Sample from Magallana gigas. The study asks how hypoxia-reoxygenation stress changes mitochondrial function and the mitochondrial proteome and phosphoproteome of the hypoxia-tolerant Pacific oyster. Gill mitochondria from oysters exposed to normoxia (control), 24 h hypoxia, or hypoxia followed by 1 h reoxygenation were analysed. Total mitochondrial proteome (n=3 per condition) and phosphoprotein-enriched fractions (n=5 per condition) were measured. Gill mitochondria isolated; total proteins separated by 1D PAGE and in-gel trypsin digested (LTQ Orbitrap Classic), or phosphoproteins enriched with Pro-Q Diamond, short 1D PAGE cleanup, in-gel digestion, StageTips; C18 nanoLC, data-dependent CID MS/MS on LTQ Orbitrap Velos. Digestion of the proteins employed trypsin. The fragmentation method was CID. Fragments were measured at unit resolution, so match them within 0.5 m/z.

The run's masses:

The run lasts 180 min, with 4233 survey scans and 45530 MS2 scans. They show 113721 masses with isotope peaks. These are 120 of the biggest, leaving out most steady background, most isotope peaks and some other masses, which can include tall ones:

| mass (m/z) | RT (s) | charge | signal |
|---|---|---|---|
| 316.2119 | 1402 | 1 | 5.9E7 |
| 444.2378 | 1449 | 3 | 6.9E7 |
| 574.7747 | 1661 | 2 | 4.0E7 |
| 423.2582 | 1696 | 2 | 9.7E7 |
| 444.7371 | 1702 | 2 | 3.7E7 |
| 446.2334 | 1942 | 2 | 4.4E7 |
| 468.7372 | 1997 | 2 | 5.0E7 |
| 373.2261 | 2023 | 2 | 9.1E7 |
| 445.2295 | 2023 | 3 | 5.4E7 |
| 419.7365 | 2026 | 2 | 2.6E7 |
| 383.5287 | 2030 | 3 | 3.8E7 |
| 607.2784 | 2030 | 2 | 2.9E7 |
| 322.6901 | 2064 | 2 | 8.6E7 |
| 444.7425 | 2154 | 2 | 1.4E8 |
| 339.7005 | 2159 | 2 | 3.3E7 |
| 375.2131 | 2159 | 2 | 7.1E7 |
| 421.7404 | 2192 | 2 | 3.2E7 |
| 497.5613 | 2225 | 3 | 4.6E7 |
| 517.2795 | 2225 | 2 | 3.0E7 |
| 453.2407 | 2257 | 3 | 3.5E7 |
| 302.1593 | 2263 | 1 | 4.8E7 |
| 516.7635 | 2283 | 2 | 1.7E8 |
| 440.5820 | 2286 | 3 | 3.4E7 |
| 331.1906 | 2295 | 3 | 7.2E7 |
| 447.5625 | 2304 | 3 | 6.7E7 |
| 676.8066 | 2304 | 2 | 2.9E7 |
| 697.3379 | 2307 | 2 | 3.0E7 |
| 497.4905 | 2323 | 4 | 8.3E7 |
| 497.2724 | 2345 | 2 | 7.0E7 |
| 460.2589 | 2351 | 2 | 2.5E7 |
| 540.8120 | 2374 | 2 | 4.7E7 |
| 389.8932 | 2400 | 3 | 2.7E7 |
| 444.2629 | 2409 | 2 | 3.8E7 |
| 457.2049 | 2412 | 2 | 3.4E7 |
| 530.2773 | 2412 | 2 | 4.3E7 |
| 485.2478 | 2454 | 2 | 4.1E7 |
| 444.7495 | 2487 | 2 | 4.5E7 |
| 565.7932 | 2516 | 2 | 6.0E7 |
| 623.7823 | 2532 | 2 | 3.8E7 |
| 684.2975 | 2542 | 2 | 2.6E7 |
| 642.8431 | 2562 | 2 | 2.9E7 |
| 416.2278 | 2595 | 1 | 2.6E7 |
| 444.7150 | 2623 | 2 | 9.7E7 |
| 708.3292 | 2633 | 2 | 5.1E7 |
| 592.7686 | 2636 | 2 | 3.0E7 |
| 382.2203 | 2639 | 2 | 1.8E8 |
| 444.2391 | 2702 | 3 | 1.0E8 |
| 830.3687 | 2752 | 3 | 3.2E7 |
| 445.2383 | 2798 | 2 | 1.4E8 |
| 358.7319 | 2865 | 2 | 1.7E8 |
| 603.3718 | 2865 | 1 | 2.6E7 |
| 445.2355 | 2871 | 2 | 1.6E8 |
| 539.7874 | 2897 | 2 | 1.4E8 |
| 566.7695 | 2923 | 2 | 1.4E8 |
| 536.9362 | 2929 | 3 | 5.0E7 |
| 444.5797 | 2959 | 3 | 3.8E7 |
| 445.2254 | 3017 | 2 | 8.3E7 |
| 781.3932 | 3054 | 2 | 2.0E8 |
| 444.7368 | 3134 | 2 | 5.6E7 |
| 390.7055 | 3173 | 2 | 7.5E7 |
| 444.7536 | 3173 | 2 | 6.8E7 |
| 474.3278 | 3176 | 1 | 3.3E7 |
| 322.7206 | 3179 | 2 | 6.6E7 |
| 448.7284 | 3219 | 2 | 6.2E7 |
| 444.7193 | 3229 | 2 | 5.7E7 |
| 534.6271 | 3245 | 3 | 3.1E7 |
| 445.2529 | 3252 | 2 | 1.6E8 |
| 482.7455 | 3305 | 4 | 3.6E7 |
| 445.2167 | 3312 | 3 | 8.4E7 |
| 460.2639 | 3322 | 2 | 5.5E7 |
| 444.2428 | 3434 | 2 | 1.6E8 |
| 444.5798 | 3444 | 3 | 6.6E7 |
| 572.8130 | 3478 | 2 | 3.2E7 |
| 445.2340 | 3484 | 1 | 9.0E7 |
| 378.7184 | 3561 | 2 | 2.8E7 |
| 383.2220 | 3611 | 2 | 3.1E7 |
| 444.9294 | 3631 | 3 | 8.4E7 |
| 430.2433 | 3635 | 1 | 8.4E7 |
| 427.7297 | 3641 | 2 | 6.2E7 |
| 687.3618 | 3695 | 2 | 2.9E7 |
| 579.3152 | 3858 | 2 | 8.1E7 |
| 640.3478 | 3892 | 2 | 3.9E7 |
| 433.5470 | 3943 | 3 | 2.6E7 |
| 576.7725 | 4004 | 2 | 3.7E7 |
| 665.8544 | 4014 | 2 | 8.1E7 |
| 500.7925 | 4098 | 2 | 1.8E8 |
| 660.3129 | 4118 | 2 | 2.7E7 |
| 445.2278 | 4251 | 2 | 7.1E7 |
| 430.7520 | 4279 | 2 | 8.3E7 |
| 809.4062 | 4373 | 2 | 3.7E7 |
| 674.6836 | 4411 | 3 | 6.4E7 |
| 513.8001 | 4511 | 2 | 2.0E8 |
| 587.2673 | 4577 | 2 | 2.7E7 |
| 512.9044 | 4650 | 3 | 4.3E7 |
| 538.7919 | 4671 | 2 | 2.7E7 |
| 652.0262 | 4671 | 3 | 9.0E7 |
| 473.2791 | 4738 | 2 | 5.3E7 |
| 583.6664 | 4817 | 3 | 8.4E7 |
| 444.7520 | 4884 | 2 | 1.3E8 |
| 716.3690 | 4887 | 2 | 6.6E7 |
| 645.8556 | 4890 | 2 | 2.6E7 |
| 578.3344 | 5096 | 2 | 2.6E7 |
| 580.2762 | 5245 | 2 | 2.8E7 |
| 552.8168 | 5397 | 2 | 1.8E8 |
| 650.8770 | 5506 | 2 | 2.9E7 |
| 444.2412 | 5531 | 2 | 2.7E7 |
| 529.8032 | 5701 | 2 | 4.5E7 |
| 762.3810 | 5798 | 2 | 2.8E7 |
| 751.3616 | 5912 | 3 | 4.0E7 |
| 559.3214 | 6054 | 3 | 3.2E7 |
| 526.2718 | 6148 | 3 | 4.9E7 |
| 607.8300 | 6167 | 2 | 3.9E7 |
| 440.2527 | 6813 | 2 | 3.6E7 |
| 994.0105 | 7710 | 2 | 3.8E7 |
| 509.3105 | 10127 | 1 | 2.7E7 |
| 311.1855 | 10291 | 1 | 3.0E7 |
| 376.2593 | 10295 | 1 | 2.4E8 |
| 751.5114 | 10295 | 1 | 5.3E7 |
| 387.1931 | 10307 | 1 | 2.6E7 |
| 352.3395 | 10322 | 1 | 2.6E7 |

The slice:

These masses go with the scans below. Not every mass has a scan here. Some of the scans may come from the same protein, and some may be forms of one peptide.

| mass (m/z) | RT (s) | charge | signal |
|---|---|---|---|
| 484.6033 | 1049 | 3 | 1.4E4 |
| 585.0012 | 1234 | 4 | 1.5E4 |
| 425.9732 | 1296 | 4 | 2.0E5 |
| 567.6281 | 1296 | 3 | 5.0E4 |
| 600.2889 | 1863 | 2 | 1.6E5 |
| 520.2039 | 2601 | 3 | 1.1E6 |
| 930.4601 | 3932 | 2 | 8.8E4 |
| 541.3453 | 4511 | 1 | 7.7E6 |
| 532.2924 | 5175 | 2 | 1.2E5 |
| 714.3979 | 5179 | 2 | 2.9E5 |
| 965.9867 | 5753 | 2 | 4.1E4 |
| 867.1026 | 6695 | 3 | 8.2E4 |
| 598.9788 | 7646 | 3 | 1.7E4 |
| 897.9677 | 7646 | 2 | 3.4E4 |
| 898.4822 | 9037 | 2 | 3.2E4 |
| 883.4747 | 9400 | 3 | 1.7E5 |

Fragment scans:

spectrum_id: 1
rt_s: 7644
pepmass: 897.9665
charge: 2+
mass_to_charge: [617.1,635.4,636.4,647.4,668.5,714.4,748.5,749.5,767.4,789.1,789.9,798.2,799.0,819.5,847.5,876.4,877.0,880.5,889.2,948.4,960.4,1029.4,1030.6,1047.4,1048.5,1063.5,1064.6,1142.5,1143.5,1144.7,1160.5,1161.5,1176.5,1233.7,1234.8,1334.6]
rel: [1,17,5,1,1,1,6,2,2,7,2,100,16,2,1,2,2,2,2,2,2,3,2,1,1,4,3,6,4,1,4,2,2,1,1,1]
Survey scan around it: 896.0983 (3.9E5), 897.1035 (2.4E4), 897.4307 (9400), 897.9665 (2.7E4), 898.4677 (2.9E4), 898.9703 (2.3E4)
Putative peptide: SIPYGTIDEALPYLSR
Conf.: confident
Next best: nothing close
Source protein: Hydroxyproline dehydrogenase (CGI_10016086, K1QMZ3, Magallana gigas)
Peak labels: 635.4 (y5), 748.5 (y6 +L), 819.5 (y7 +A), 1063.5 (y9 +DE), 798.2 (y14++), 1047.4 (b10), 1160.5 (b11 +L), 1029.4 (b10-H2O), 1142.5 (b11-H2O), 889.2 (precursor-H2O++), 636.4 (y5 isotope), 1030.6 (b10-H2O isotope), 1048.5 (b10 isotope), 1064.6 (y9 isotope), 1161.5 (b11 isotope)

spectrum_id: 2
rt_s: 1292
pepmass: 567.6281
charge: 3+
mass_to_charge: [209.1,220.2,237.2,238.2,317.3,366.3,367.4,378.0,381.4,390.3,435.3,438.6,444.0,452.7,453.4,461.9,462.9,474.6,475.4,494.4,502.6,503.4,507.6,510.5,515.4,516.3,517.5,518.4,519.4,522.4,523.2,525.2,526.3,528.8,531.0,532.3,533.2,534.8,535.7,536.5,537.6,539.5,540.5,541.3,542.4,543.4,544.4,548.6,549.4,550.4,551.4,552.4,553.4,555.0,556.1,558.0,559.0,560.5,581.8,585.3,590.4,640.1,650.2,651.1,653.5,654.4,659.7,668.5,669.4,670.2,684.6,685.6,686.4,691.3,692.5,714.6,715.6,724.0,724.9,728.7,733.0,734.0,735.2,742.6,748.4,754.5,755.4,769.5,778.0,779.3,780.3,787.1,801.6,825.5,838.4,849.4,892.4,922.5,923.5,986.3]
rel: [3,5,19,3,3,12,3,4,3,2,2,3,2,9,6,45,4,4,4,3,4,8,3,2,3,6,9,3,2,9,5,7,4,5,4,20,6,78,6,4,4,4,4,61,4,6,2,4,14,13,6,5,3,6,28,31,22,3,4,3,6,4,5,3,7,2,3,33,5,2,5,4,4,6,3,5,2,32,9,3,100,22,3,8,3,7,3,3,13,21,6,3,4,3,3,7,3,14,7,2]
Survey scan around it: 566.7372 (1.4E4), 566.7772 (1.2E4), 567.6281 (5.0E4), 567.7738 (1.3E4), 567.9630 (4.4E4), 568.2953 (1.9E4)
Putative peptide: VHEGVQEPATHNALAK
Conf.: confident
Next best: nothing close
Source protein: Clathrin heavy chain (A0A8W8KCV2, Magallana gigas)
Peak labels: 516.3 (y5), 653.5 (y6 +H), 754.5 (y7 +T), 825.5 (y8 +A), 922.5 (y9 +P), 461.9 (y9++), 668.5 (y13++), 733.0 (y14++ +E), 534.8 (y15+++ +H), 237.2 (b2 +VH), 366.3 (b3 +E), 522.4 (b5 +GV), 779.3 (b7 +QE), 778.0 (b15++), 517.5 (y10-H2O++), 724.0 (y14-H2O++), 367.4 (b3 isotope), 654.4 (y6 isotope), 755.4 (y7 isotope), 780.3 (b7 isotope), 923.5 (y9 isotope)

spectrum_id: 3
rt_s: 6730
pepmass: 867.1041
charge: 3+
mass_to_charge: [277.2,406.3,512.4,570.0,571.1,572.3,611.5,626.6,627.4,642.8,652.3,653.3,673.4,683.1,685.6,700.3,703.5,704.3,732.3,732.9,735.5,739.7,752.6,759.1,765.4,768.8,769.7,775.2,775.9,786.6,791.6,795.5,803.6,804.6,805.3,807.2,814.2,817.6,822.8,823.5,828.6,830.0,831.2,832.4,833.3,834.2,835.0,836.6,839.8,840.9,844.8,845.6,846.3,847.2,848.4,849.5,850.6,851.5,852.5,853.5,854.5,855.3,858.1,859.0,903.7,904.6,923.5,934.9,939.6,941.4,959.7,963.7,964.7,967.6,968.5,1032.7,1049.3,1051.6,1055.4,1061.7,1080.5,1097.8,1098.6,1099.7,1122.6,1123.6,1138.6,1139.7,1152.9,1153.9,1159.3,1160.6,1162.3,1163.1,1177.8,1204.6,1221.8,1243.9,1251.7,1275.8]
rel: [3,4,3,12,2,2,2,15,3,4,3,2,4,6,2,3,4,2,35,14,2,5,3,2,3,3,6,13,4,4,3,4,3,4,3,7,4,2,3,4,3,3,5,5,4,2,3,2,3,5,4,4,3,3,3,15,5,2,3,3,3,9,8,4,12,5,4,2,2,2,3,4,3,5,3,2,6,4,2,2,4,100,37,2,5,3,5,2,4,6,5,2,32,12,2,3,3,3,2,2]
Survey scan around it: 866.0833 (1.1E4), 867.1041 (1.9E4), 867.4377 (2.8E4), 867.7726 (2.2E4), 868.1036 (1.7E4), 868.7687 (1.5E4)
Putative peptide: LYEPYQAEQIILPDHANC(cam)LGVR
Conf.: confident
Next best: nothing close
Source protein: Metaxin-2 (CGI_10010832, K1R100, Magallana gigas)
Peak labels: 1138.6 (y10), 570.0 (y10++), 1251.7 (y11 +L), 626.6 (y11++), 903.7 (y16++), 1097.8 (y19++ +PYQ), 732.3 (y19+++), 1162.3 (y20++ +E), 775.2 (y20+++), 277.2 (b2 +LY), 406.3 (b3 +E), 1122.6 (b9), 1123.6 (b9 isotope), 1139.7 (y10 isotope)

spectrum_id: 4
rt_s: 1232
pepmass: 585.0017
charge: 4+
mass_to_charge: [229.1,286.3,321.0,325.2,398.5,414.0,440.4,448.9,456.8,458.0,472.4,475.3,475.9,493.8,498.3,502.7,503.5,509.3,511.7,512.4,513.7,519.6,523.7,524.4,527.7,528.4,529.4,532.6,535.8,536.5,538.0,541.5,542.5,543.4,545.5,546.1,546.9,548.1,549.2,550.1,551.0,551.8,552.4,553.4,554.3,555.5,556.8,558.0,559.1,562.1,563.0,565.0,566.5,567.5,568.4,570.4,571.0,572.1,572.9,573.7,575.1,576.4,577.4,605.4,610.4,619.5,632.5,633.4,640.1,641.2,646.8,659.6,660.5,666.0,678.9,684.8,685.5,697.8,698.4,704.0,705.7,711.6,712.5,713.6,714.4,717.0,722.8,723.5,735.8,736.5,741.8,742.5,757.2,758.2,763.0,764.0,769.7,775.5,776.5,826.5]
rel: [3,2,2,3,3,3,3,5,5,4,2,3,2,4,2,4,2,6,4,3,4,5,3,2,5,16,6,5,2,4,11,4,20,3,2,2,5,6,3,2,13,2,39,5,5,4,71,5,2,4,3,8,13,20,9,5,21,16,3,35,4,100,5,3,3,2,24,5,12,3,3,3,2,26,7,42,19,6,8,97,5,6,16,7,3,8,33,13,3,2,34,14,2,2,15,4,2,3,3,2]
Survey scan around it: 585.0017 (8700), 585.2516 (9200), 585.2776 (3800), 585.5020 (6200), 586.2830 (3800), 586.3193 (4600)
Putative peptide: GGGGGGGREQTC(cam)YNC(cam)GESGHIAR
Conf.: confident
Next best: nothing close
Source protein: CCHC-type domain-containing protein (A0A8W8M8M9, Magallana gigas)
Peak labels: 640.1 (y6), 632.5 (y11++), 712.5 (y12++ +C(cam)), 763.0 (y13++ +T), 722.8 (y20+++), 741.8 (y21+++ +G), 528.4 (b12-H2O++), 538.0 (b8-H2O or b12++), 684.8 (y18+++ or b9), 641.2 (y6 isotope)

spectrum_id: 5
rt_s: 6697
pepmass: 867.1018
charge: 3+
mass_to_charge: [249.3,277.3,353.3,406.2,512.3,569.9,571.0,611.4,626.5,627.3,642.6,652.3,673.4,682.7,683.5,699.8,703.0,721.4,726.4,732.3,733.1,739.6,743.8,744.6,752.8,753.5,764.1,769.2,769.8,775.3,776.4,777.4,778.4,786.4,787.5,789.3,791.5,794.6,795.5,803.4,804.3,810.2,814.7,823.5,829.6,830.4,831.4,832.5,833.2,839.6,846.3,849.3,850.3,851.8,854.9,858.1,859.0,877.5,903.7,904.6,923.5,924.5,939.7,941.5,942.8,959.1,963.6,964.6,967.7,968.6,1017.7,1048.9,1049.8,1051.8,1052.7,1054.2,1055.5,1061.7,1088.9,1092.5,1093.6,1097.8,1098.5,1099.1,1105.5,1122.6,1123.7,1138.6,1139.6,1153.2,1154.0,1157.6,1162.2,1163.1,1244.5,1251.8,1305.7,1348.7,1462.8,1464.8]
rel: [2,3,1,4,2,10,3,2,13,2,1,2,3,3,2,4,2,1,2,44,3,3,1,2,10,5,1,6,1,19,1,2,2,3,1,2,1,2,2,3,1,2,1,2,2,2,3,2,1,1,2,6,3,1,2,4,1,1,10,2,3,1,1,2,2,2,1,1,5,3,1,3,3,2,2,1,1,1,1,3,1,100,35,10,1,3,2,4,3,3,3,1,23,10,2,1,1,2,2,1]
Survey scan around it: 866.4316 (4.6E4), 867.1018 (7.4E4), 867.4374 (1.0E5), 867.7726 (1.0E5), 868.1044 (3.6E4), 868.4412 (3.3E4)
The same precursor as scan 3. The peaks in common include that scan's y10, y10++, y11++, y16++, y19++, y19+++, y20++ and y20+++.
Putative peptide: LYEPYQAEQIILPDHANC(cam)LGVR
Conf.: confident
Next best: nothing close
Source protein: Metaxin-2 (CGI_10010832, K1R100, Magallana gigas)
Peak labels: 1138.6 (y10), 569.9 (y10++), 626.5 (y11++ +L), 739.6 (y13++ +II), 803.4 (y14++ +Q), 903.7 (y16++ +AE), 967.7 (y17++ +Q), 1097.8 (y19++ +PY), 732.3 (y19+++), 1162.2 (y20++ +E), 775.3 (y20+++), 277.3 (b2 +LY), 406.2 (b3 +E), 1122.6 (b9), 941.5 (b16++), 1153.2 (y20-H2O++), 777.4 (b6-NH3), 1123.7 (b9 isotope), 1139.6 (y10 isotope)

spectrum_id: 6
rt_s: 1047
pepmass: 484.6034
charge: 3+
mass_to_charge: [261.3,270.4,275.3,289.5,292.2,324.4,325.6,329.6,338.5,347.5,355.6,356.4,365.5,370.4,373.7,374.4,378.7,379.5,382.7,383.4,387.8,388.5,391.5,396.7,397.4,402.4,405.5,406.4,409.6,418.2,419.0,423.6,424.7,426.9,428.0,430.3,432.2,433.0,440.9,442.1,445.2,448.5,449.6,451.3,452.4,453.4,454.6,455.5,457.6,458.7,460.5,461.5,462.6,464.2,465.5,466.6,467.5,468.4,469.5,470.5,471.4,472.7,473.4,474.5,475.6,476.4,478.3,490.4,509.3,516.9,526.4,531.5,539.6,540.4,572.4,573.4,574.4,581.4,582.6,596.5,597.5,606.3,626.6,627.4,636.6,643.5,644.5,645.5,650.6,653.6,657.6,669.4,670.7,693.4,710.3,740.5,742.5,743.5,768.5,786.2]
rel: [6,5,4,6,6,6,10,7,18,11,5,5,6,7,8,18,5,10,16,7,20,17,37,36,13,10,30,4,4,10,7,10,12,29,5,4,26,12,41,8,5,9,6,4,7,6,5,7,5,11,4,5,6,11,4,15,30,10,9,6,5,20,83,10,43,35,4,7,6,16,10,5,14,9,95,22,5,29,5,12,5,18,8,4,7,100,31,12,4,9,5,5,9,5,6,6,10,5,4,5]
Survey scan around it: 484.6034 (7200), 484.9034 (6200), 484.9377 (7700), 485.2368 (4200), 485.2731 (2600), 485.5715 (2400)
Putative peptide: HKNESNVAVVINK
Conf.: confident
Next best: nothing close
Source protein: Sushi domain-containing protein (A0A8W8J8E1, Magallana gigas)
Peak labels: 261.3 (y2 +NK), 374.4 (y3 +I), 473.4 (y4 +V), 572.4 (y5 +V), 643.5 (y6 +A), 742.5 (y7 +V), 509.3 (b4), 710.3 (b6 +SN), 405.5 (b7++ +V), 440.9 (b8++ +A), 653.6 (b12++), 596.5 (b5 or b11++), 474.5 (y4 isotope), 573.4 (y5 isotope), 644.5 (y6 isotope), 743.5 (y7 isotope)

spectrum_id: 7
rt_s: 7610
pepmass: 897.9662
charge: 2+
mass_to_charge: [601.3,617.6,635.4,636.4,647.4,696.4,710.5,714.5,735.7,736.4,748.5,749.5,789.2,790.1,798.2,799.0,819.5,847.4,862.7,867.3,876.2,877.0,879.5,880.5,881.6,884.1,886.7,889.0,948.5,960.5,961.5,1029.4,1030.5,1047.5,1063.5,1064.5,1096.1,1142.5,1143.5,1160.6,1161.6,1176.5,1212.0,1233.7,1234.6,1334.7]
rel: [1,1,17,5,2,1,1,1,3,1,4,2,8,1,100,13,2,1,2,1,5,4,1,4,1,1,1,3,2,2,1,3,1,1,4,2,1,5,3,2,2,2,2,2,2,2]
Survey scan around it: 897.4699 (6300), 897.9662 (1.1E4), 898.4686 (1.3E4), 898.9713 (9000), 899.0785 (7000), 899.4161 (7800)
Same precursor as scan 1. Recurring here: that scan's b11, y5, y6, y7, y9 and y14++.
Putative peptide: SIPYGTIDEALPYLSR
Conf.: confident
Next best: nothing close
Source protein: Hydroxyproline dehydrogenase (CGI_10016086, K1QMZ3, Magallana gigas)
Peak labels: 635.4 (y5), 748.5 (y6 +L), 819.5 (y7 +A), 1063.5 (y9 +DE), 1176.5 (y10 +I), 798.2 (y14++), 1160.6 (b11), 789.2 (y14-H2O++), 1029.4 (b10-H2O), 1142.5 (b11-H2O), 889.0 (precursor-H2O++), 636.4 (y5 isotope), 749.5 (y6 isotope), 1030.5 (b10-H2O isotope), 1064.5 (y9 isotope), 1143.5 (b11-H2O isotope), 1161.6 (b11 isotope)

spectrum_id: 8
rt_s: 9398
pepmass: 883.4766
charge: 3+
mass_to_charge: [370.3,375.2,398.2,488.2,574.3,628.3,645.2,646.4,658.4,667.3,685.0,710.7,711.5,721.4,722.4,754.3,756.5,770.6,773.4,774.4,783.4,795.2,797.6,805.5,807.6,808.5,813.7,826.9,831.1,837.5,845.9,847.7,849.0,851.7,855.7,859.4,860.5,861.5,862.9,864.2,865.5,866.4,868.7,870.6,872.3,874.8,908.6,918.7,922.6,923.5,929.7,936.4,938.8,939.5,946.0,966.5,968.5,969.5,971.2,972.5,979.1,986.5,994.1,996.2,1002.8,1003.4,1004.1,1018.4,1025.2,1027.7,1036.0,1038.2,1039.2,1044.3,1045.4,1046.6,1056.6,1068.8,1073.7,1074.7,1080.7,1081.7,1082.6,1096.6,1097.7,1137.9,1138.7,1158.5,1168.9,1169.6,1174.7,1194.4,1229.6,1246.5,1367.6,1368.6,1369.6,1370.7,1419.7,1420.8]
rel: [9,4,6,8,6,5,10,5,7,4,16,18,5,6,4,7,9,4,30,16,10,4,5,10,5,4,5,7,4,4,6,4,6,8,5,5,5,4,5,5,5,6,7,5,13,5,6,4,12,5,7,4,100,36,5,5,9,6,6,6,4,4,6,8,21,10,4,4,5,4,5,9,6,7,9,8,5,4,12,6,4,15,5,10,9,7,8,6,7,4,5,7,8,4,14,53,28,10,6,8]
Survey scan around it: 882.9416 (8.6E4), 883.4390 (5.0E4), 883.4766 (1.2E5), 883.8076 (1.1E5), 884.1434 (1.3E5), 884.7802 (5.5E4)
Putative peptide: FQQVAAQPGQSSPLLQYFGILLDK
Conf.: confident
Next best: nothing close
Source protein: Clathrin heavy chain (A0A8W8KCV2, Magallana gigas)
Peak labels: 375.2 (y3 +LDK), 488.2 (y4 +L), 658.4 (y6 +GI), 805.5 (y7 +F), 968.5 (y8 +Y), 1096.6 (y9 +Q), 1419.7 (y12 +PLL), 710.7 (y12++), 797.6 (y14++ +SS), 938.8 (y17++ +PGQ), 1002.8 (y18++ +Q), 1038.2 (y19++ +A), 1073.7 (y20++ +A), 574.3 (b5), 645.2 (b6 +A), 773.4 (b7 +Q), 870.6 (b8 +P), 1229.6 (b12), 922.6 (b17++), 996.2 (b18++ +F), 628.3 (b6-NH3), 756.5 (b7-NH3), 646.4 (b6 isotope), 774.4 (b7 isotope), 969.5 (y8 isotope), 1097.7 (y9 isotope)

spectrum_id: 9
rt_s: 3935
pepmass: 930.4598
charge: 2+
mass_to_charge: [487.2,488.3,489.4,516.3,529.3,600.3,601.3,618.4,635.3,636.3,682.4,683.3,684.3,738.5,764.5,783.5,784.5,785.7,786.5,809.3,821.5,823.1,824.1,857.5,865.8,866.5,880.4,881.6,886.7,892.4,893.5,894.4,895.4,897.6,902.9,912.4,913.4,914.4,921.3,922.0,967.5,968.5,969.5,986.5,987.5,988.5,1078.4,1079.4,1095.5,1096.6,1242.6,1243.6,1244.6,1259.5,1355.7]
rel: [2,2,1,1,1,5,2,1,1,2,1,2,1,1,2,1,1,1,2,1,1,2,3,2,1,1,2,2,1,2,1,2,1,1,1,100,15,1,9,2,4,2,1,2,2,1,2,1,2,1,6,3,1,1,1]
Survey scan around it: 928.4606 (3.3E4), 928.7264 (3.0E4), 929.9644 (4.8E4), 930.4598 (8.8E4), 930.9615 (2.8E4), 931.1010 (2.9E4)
Putative peptide: KFNNLFQSGNYQEAAK at M+1
Conf.: confident
Next best: nothing close
Source protein: Clathrin heavy chain (A0A8W8KCV2, Magallana gigas)
Peak labels: 967.5 (y9), 1095.5 (y10 +Q), 1242.6 (y11 +F), 1078.4 (y10-NH3), 600.3 (b5-NH3), 921.3 (precursor-H2O++), 601.3 (b5-NH3 isotope), 968.5 (y9 isotope), 1079.4 (y10-NH3 isotope), 1096.6 (y10 isotope), 1243.6 (y11 isotope)

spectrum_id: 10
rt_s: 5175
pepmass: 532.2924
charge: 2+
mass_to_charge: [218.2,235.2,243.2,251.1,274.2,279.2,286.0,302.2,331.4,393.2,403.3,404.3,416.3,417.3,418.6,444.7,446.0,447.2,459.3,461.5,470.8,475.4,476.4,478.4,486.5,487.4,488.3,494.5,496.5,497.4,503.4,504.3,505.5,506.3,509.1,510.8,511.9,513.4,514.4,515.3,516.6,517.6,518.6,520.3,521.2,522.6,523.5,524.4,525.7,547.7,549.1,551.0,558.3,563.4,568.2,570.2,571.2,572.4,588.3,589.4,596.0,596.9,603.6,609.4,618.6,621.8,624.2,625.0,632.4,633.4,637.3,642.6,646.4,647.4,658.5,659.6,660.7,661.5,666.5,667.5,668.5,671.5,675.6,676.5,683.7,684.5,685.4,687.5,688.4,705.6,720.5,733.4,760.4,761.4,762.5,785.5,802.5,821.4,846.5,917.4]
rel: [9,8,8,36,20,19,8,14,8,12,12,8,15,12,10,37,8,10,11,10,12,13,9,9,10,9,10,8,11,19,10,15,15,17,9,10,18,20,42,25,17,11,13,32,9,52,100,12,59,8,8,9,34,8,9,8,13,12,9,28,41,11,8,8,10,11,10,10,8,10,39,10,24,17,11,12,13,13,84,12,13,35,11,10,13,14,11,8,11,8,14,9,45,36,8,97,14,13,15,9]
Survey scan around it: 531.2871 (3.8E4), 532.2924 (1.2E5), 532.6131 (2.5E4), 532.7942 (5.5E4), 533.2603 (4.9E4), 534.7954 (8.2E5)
Putative peptide: DYNINLIAK
Conf.: probable
Next best: nothing close
Source protein: Uncharacterized protein (CGI_10027817, K1R961, Magallana gigas)
Peak labels: 218.2 (y2 +AK), 331.4 (y3 +I), 444.7 (y4 +L), 558.3 (y5 +N), 671.5 (y6 +I), 785.5 (y7 +N), 279.2 (b2 +DY), 393.2 (b3 +N), 506.3 (b4 +I), 733.4 (b6 +NL), 846.5 (b7 +I), 917.4 (b8 +A), 488.3 (b4-H2O), 251.1 (a2), 523.5 (precursor-H2O++)

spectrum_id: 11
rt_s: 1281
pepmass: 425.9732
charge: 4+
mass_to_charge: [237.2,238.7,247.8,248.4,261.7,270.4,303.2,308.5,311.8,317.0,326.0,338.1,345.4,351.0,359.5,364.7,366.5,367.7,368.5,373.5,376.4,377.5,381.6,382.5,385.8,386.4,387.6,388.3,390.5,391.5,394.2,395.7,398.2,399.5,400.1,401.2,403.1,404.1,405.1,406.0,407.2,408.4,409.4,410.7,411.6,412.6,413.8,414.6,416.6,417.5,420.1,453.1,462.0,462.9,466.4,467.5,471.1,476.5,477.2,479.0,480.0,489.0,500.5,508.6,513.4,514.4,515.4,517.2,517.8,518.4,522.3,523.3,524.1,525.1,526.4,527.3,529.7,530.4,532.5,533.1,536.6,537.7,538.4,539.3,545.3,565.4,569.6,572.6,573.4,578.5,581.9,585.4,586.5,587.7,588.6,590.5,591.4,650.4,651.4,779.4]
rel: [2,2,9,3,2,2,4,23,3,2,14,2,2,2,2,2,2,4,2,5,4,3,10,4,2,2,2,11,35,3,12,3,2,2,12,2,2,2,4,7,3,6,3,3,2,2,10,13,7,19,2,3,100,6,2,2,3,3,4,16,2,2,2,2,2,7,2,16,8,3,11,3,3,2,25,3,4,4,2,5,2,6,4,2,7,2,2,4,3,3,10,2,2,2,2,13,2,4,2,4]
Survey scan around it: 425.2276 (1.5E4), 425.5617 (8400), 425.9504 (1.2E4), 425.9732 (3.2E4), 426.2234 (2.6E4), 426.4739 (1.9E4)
The same neutral mass as scan 2, at another charge and at about the same time. Shared peaks include scan 2's b2, b5, b7 and y9++.
Putative peptide: VHEGVQEPATHNALAK
Conf.: probable
Next best: nothing close
Source protein: Clathrin heavy chain (A0A8W8KCV2, Magallana gigas)
Peak labels: 462.0 (y9++), 308.5 (y9+++), 526.4 (y10++ +E), 590.5 (y11++ +Q), 394.2 (y11+++), 237.2 (b2 +VH), 522.3 (b5 +EGV), 326.0 (b6++ +Q), 779.4 (b7 +E), 390.5 (b7++), 523.3 (b5 isotope)

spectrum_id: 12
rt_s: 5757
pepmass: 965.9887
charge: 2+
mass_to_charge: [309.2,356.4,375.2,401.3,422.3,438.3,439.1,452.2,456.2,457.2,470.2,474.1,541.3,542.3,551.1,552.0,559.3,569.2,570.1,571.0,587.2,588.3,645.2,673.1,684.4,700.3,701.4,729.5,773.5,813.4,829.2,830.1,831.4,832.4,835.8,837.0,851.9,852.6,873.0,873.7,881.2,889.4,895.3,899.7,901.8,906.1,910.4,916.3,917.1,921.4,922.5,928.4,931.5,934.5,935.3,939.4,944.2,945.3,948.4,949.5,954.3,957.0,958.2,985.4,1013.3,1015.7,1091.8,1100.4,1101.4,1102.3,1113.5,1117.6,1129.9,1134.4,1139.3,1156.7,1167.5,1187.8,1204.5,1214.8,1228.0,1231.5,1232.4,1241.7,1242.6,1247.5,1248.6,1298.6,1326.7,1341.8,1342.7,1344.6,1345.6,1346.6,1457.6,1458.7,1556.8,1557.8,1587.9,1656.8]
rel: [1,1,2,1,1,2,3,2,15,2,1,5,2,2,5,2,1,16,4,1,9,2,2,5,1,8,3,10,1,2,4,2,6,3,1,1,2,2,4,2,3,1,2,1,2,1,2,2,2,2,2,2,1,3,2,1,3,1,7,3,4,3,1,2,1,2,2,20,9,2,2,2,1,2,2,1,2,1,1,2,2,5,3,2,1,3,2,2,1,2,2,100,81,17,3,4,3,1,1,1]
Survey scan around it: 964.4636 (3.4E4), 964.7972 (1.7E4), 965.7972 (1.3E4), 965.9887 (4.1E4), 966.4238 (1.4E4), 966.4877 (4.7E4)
Putative peptide: SVSAEIPFPSSEPEVVEK
Conf.: confident
Next best: nothing close
Source protein: Hydroxyproline dehydrogenase (CGI_10016086, K1QMZ3, Magallana gigas)
Peak labels: 700.3 (y6), 916.3 (y8 +SE), 1100.4 (y10 +PS), 1247.5 (y11 +F), 1344.6 (y12 +P), 729.5 (y13++ +I), 873.0 (y16++ +SAE), 922.5 (y17++ +V), 587.2 (b6), 831.4 (b8 +PF), 1231.5 (b12), 1556.8 (b15 +PEV), 985.4 (y9-H2O), 569.2 (b6-H2O), 813.4 (b8-H2O), 456.2 (y4-H2O or b5-H2O), 957.0 (precursor-H2O++), 570.1 (b6-H2O isotope), 588.3 (b6 isotope), 701.4 (y6 isotope), 832.4 (b8 isotope), 1101.4 (y10 isotope), 1232.4 (b12 isotope), 1248.6 (y11 isotope), 1345.6 (y12 isotope), 1557.8 (b15 isotope)

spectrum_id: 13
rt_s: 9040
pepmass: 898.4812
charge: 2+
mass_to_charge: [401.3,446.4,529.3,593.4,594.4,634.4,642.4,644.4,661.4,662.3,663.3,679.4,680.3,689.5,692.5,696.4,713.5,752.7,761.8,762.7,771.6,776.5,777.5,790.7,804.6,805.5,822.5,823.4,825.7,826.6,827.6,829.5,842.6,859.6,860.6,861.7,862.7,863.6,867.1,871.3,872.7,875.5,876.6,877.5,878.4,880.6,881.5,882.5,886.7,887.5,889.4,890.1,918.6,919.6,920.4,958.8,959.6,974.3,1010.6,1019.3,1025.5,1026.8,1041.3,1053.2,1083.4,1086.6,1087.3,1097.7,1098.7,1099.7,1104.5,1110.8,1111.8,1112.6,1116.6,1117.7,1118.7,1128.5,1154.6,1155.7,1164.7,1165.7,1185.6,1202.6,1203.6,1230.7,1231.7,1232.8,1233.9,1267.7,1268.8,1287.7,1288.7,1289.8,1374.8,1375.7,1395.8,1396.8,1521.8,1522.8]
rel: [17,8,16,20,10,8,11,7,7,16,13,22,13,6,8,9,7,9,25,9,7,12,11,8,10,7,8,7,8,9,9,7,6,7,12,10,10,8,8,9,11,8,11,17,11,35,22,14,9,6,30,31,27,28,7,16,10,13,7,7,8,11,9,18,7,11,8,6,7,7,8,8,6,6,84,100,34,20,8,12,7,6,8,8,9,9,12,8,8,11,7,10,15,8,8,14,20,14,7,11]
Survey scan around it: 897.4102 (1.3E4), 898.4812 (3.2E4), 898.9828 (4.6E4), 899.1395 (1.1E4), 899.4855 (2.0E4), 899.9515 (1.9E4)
Putative peptide: (ac)-TSLVGNVIQAEIGAPER
Conf.: probable
Next best: nothing close
Source protein: Metaxin-2 (CGI_10010832, K1R100, Magallana gigas)
Peak labels: 401.3 (y3 +PER), 529.3 (y5 +GA), 642.4 (y6 +I), 771.6 (y7 +E), 842.6 (y8 +A), 713.5 (b7), 826.6 (b8 +I), 1025.5 (b10 +QA), 1154.6 (b11 +E), 1267.7 (b12 +I), 1395.8 (b14 +GA), 1164.7 (y11-H2O), 696.4 (b7-NH3), 889.4 (precursor-H2O++), 1268.8 (b12 isotope), 1396.8 (b14 isotope)

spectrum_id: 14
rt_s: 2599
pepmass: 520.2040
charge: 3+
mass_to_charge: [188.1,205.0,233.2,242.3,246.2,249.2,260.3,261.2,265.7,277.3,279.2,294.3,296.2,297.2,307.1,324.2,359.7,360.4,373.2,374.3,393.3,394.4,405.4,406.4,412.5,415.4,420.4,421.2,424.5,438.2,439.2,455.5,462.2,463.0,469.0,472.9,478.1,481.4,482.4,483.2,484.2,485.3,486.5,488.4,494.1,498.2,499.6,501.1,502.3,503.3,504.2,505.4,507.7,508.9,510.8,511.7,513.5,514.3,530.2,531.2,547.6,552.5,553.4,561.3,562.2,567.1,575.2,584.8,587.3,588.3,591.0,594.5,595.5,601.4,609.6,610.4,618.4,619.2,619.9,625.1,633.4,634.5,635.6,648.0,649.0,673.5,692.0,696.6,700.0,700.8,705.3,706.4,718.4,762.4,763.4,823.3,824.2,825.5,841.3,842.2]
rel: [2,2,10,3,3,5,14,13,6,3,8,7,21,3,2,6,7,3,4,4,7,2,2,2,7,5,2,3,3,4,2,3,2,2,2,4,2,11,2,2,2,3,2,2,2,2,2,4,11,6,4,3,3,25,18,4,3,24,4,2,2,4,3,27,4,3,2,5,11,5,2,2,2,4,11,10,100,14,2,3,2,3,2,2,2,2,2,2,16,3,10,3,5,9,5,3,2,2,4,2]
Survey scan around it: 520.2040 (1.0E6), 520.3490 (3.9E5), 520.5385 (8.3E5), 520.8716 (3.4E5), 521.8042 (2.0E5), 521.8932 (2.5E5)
Putative peptide: C(cam)YNC(cam)NEMGHFAR
Conf.: confident
Next best: nothing close
Source protein: CCHC-type domain-containing protein (A0A8W8M8M9, Magallana gigas)
Peak labels: 246.2 (y2 +AR), 393.3 (y3 +F), 587.3 (y5 +GH), 718.4 (y6 +M), 481.4 (y8++ +NE), 561.3 (y9++ +C(cam)), 618.4 (y10++ +N), 700.0 (y11++ +Y), 324.2 (b2 +C(cam)Y), 438.2 (b3 +N), 841.3 (b6 +C(cam)NE), 296.2 (a2), 514.3 (precursor-H2O+++), 394.4 (y3 isotope), 588.3 (y5 isotope), 842.2 (b6 isotope)

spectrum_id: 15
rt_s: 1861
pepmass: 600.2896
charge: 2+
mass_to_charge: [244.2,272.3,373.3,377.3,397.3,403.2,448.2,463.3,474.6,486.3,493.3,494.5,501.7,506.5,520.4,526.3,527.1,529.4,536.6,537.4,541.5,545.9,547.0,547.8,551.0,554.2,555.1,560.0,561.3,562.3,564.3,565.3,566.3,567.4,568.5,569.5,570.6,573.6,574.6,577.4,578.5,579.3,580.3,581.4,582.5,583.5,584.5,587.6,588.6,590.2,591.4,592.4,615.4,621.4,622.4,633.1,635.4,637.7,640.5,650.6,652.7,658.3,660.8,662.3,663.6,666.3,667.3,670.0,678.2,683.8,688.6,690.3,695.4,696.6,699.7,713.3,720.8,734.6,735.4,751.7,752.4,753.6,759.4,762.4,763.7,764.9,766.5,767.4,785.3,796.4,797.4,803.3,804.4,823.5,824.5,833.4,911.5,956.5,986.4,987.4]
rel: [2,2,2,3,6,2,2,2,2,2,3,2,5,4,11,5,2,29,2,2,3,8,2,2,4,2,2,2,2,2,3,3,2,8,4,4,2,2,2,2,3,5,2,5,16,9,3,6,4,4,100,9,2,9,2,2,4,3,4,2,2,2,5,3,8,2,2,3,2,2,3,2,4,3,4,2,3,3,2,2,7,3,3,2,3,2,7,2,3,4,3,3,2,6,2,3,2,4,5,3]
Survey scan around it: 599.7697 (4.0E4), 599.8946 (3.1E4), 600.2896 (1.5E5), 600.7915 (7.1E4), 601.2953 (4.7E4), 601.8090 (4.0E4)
Putative peptide: VNYAMGTSSAAK
Conf.: confident
Next best: nothing close
Source protein: Uncharacterized protein (CGI_10027817, K1R961, Magallana gigas)
Peak labels: 463.3 (y5), 564.3 (y6 +T), 621.4 (y7 +G), 752.4 (y8 +M), 823.5 (y9 +A), 986.4 (y10 +Y), 377.3 (b3 +VNY), 448.2 (b4 +A), 579.3 (b5 +M), 911.5 (b9), 561.3 (b5-H2O), 591.4 (precursor-H2O++), 580.3 (b5 isotope), 622.4 (y7 isotope), 753.6 (y8 isotope), 987.4 (y10 isotope)

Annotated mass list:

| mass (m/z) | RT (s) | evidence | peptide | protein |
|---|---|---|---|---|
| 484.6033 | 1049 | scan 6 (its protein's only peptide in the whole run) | HKNESNVAVVINK | Sushi domain-containing protein (A0A8W8J8E1) (rests on one peptide) |
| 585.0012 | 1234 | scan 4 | GGGGGGGREQTC(cam)YNC(cam)GESGHIAR | CCHC-type domain-containing protein (A0A8W8M8M9) |
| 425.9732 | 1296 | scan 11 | VHEGVQEPATHNALAK | Clathrin heavy chain (A0A8W8KCV2) |
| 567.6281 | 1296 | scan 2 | VHEGVQEPATHNALAK | Clathrin heavy chain (A0A8W8KCV2) |
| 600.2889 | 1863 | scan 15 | VNYAMGTSSAAK | Uncharacterized protein (K1R961) |
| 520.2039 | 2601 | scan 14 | C(cam)YNC(cam)NEMGHFAR | CCHC-type domain-containing protein (A0A8W8M8M9) |
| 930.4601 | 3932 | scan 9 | KFNNLFQSGNYQEAAK at M+1 | Clathrin heavy chain (A0A8W8KCV2) |
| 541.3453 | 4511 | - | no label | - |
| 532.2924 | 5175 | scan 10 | DYNINLIAK | Uncharacterized protein (K1R961) |
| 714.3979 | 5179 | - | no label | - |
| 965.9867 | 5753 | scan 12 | SVSAEIPFPSSEPEVVEK | Hydroxyproline dehydrogenase (K1QMZ3) |
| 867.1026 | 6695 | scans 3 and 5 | LYEPYQAEQIILPDHANC(cam)LGVR | Metaxin-2 (K1R100) |
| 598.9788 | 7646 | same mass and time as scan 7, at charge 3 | SIPYGTIDEALPYLSR | Hydroxyproline dehydrogenase (K1QMZ3) |
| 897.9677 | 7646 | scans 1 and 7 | SIPYGTIDEALPYLSR | Hydroxyproline dehydrogenase (K1QMZ3) |
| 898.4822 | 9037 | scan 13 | (ac)-TSLVGNVIQAEIGAPER | Metaxin-2 (K1R100) |
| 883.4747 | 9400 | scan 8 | FQQVAAQPGQSSPLLQYFGILLDK | Clathrin heavy chain (A0A8W8KCV2) |

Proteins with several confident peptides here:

- Scans 1, 7 and 12: 2 peptides of Hydroxyproline dehydrogenase (CGI_10016086, K1QMZ3, Magallana gigas). These scans cover residues 435-450 and 531-548 of its 813 residues.
- Scans 2, 8, 9 and 11: 3 peptides of Clathrin heavy chain (A0A8W8KCV2, Magallana gigas). These scans cover residues 373-388, 407-430 and 872-887 of its 1686 residues.
- Scans 3, 5 and 13: 2 peptides of Metaxin-2 (CGI_10010832, K1R100, Magallana gigas). These scans cover residues 2-18 and 25-46 of its 261 residues.
- Scans 4 and 14: 2 peptides of CCHC-type domain-containing protein (A0A8W8M8M9, Magallana gigas). These scans cover residues 124-146 and 159-170 of its 176 residues.
- Scans 10 and 15: 2 peptides of Uncharacterized protein (CGI_10027817, K1R961, Magallana gigas). These scans cover residues 314-322 and 327-338 of its 354 residues.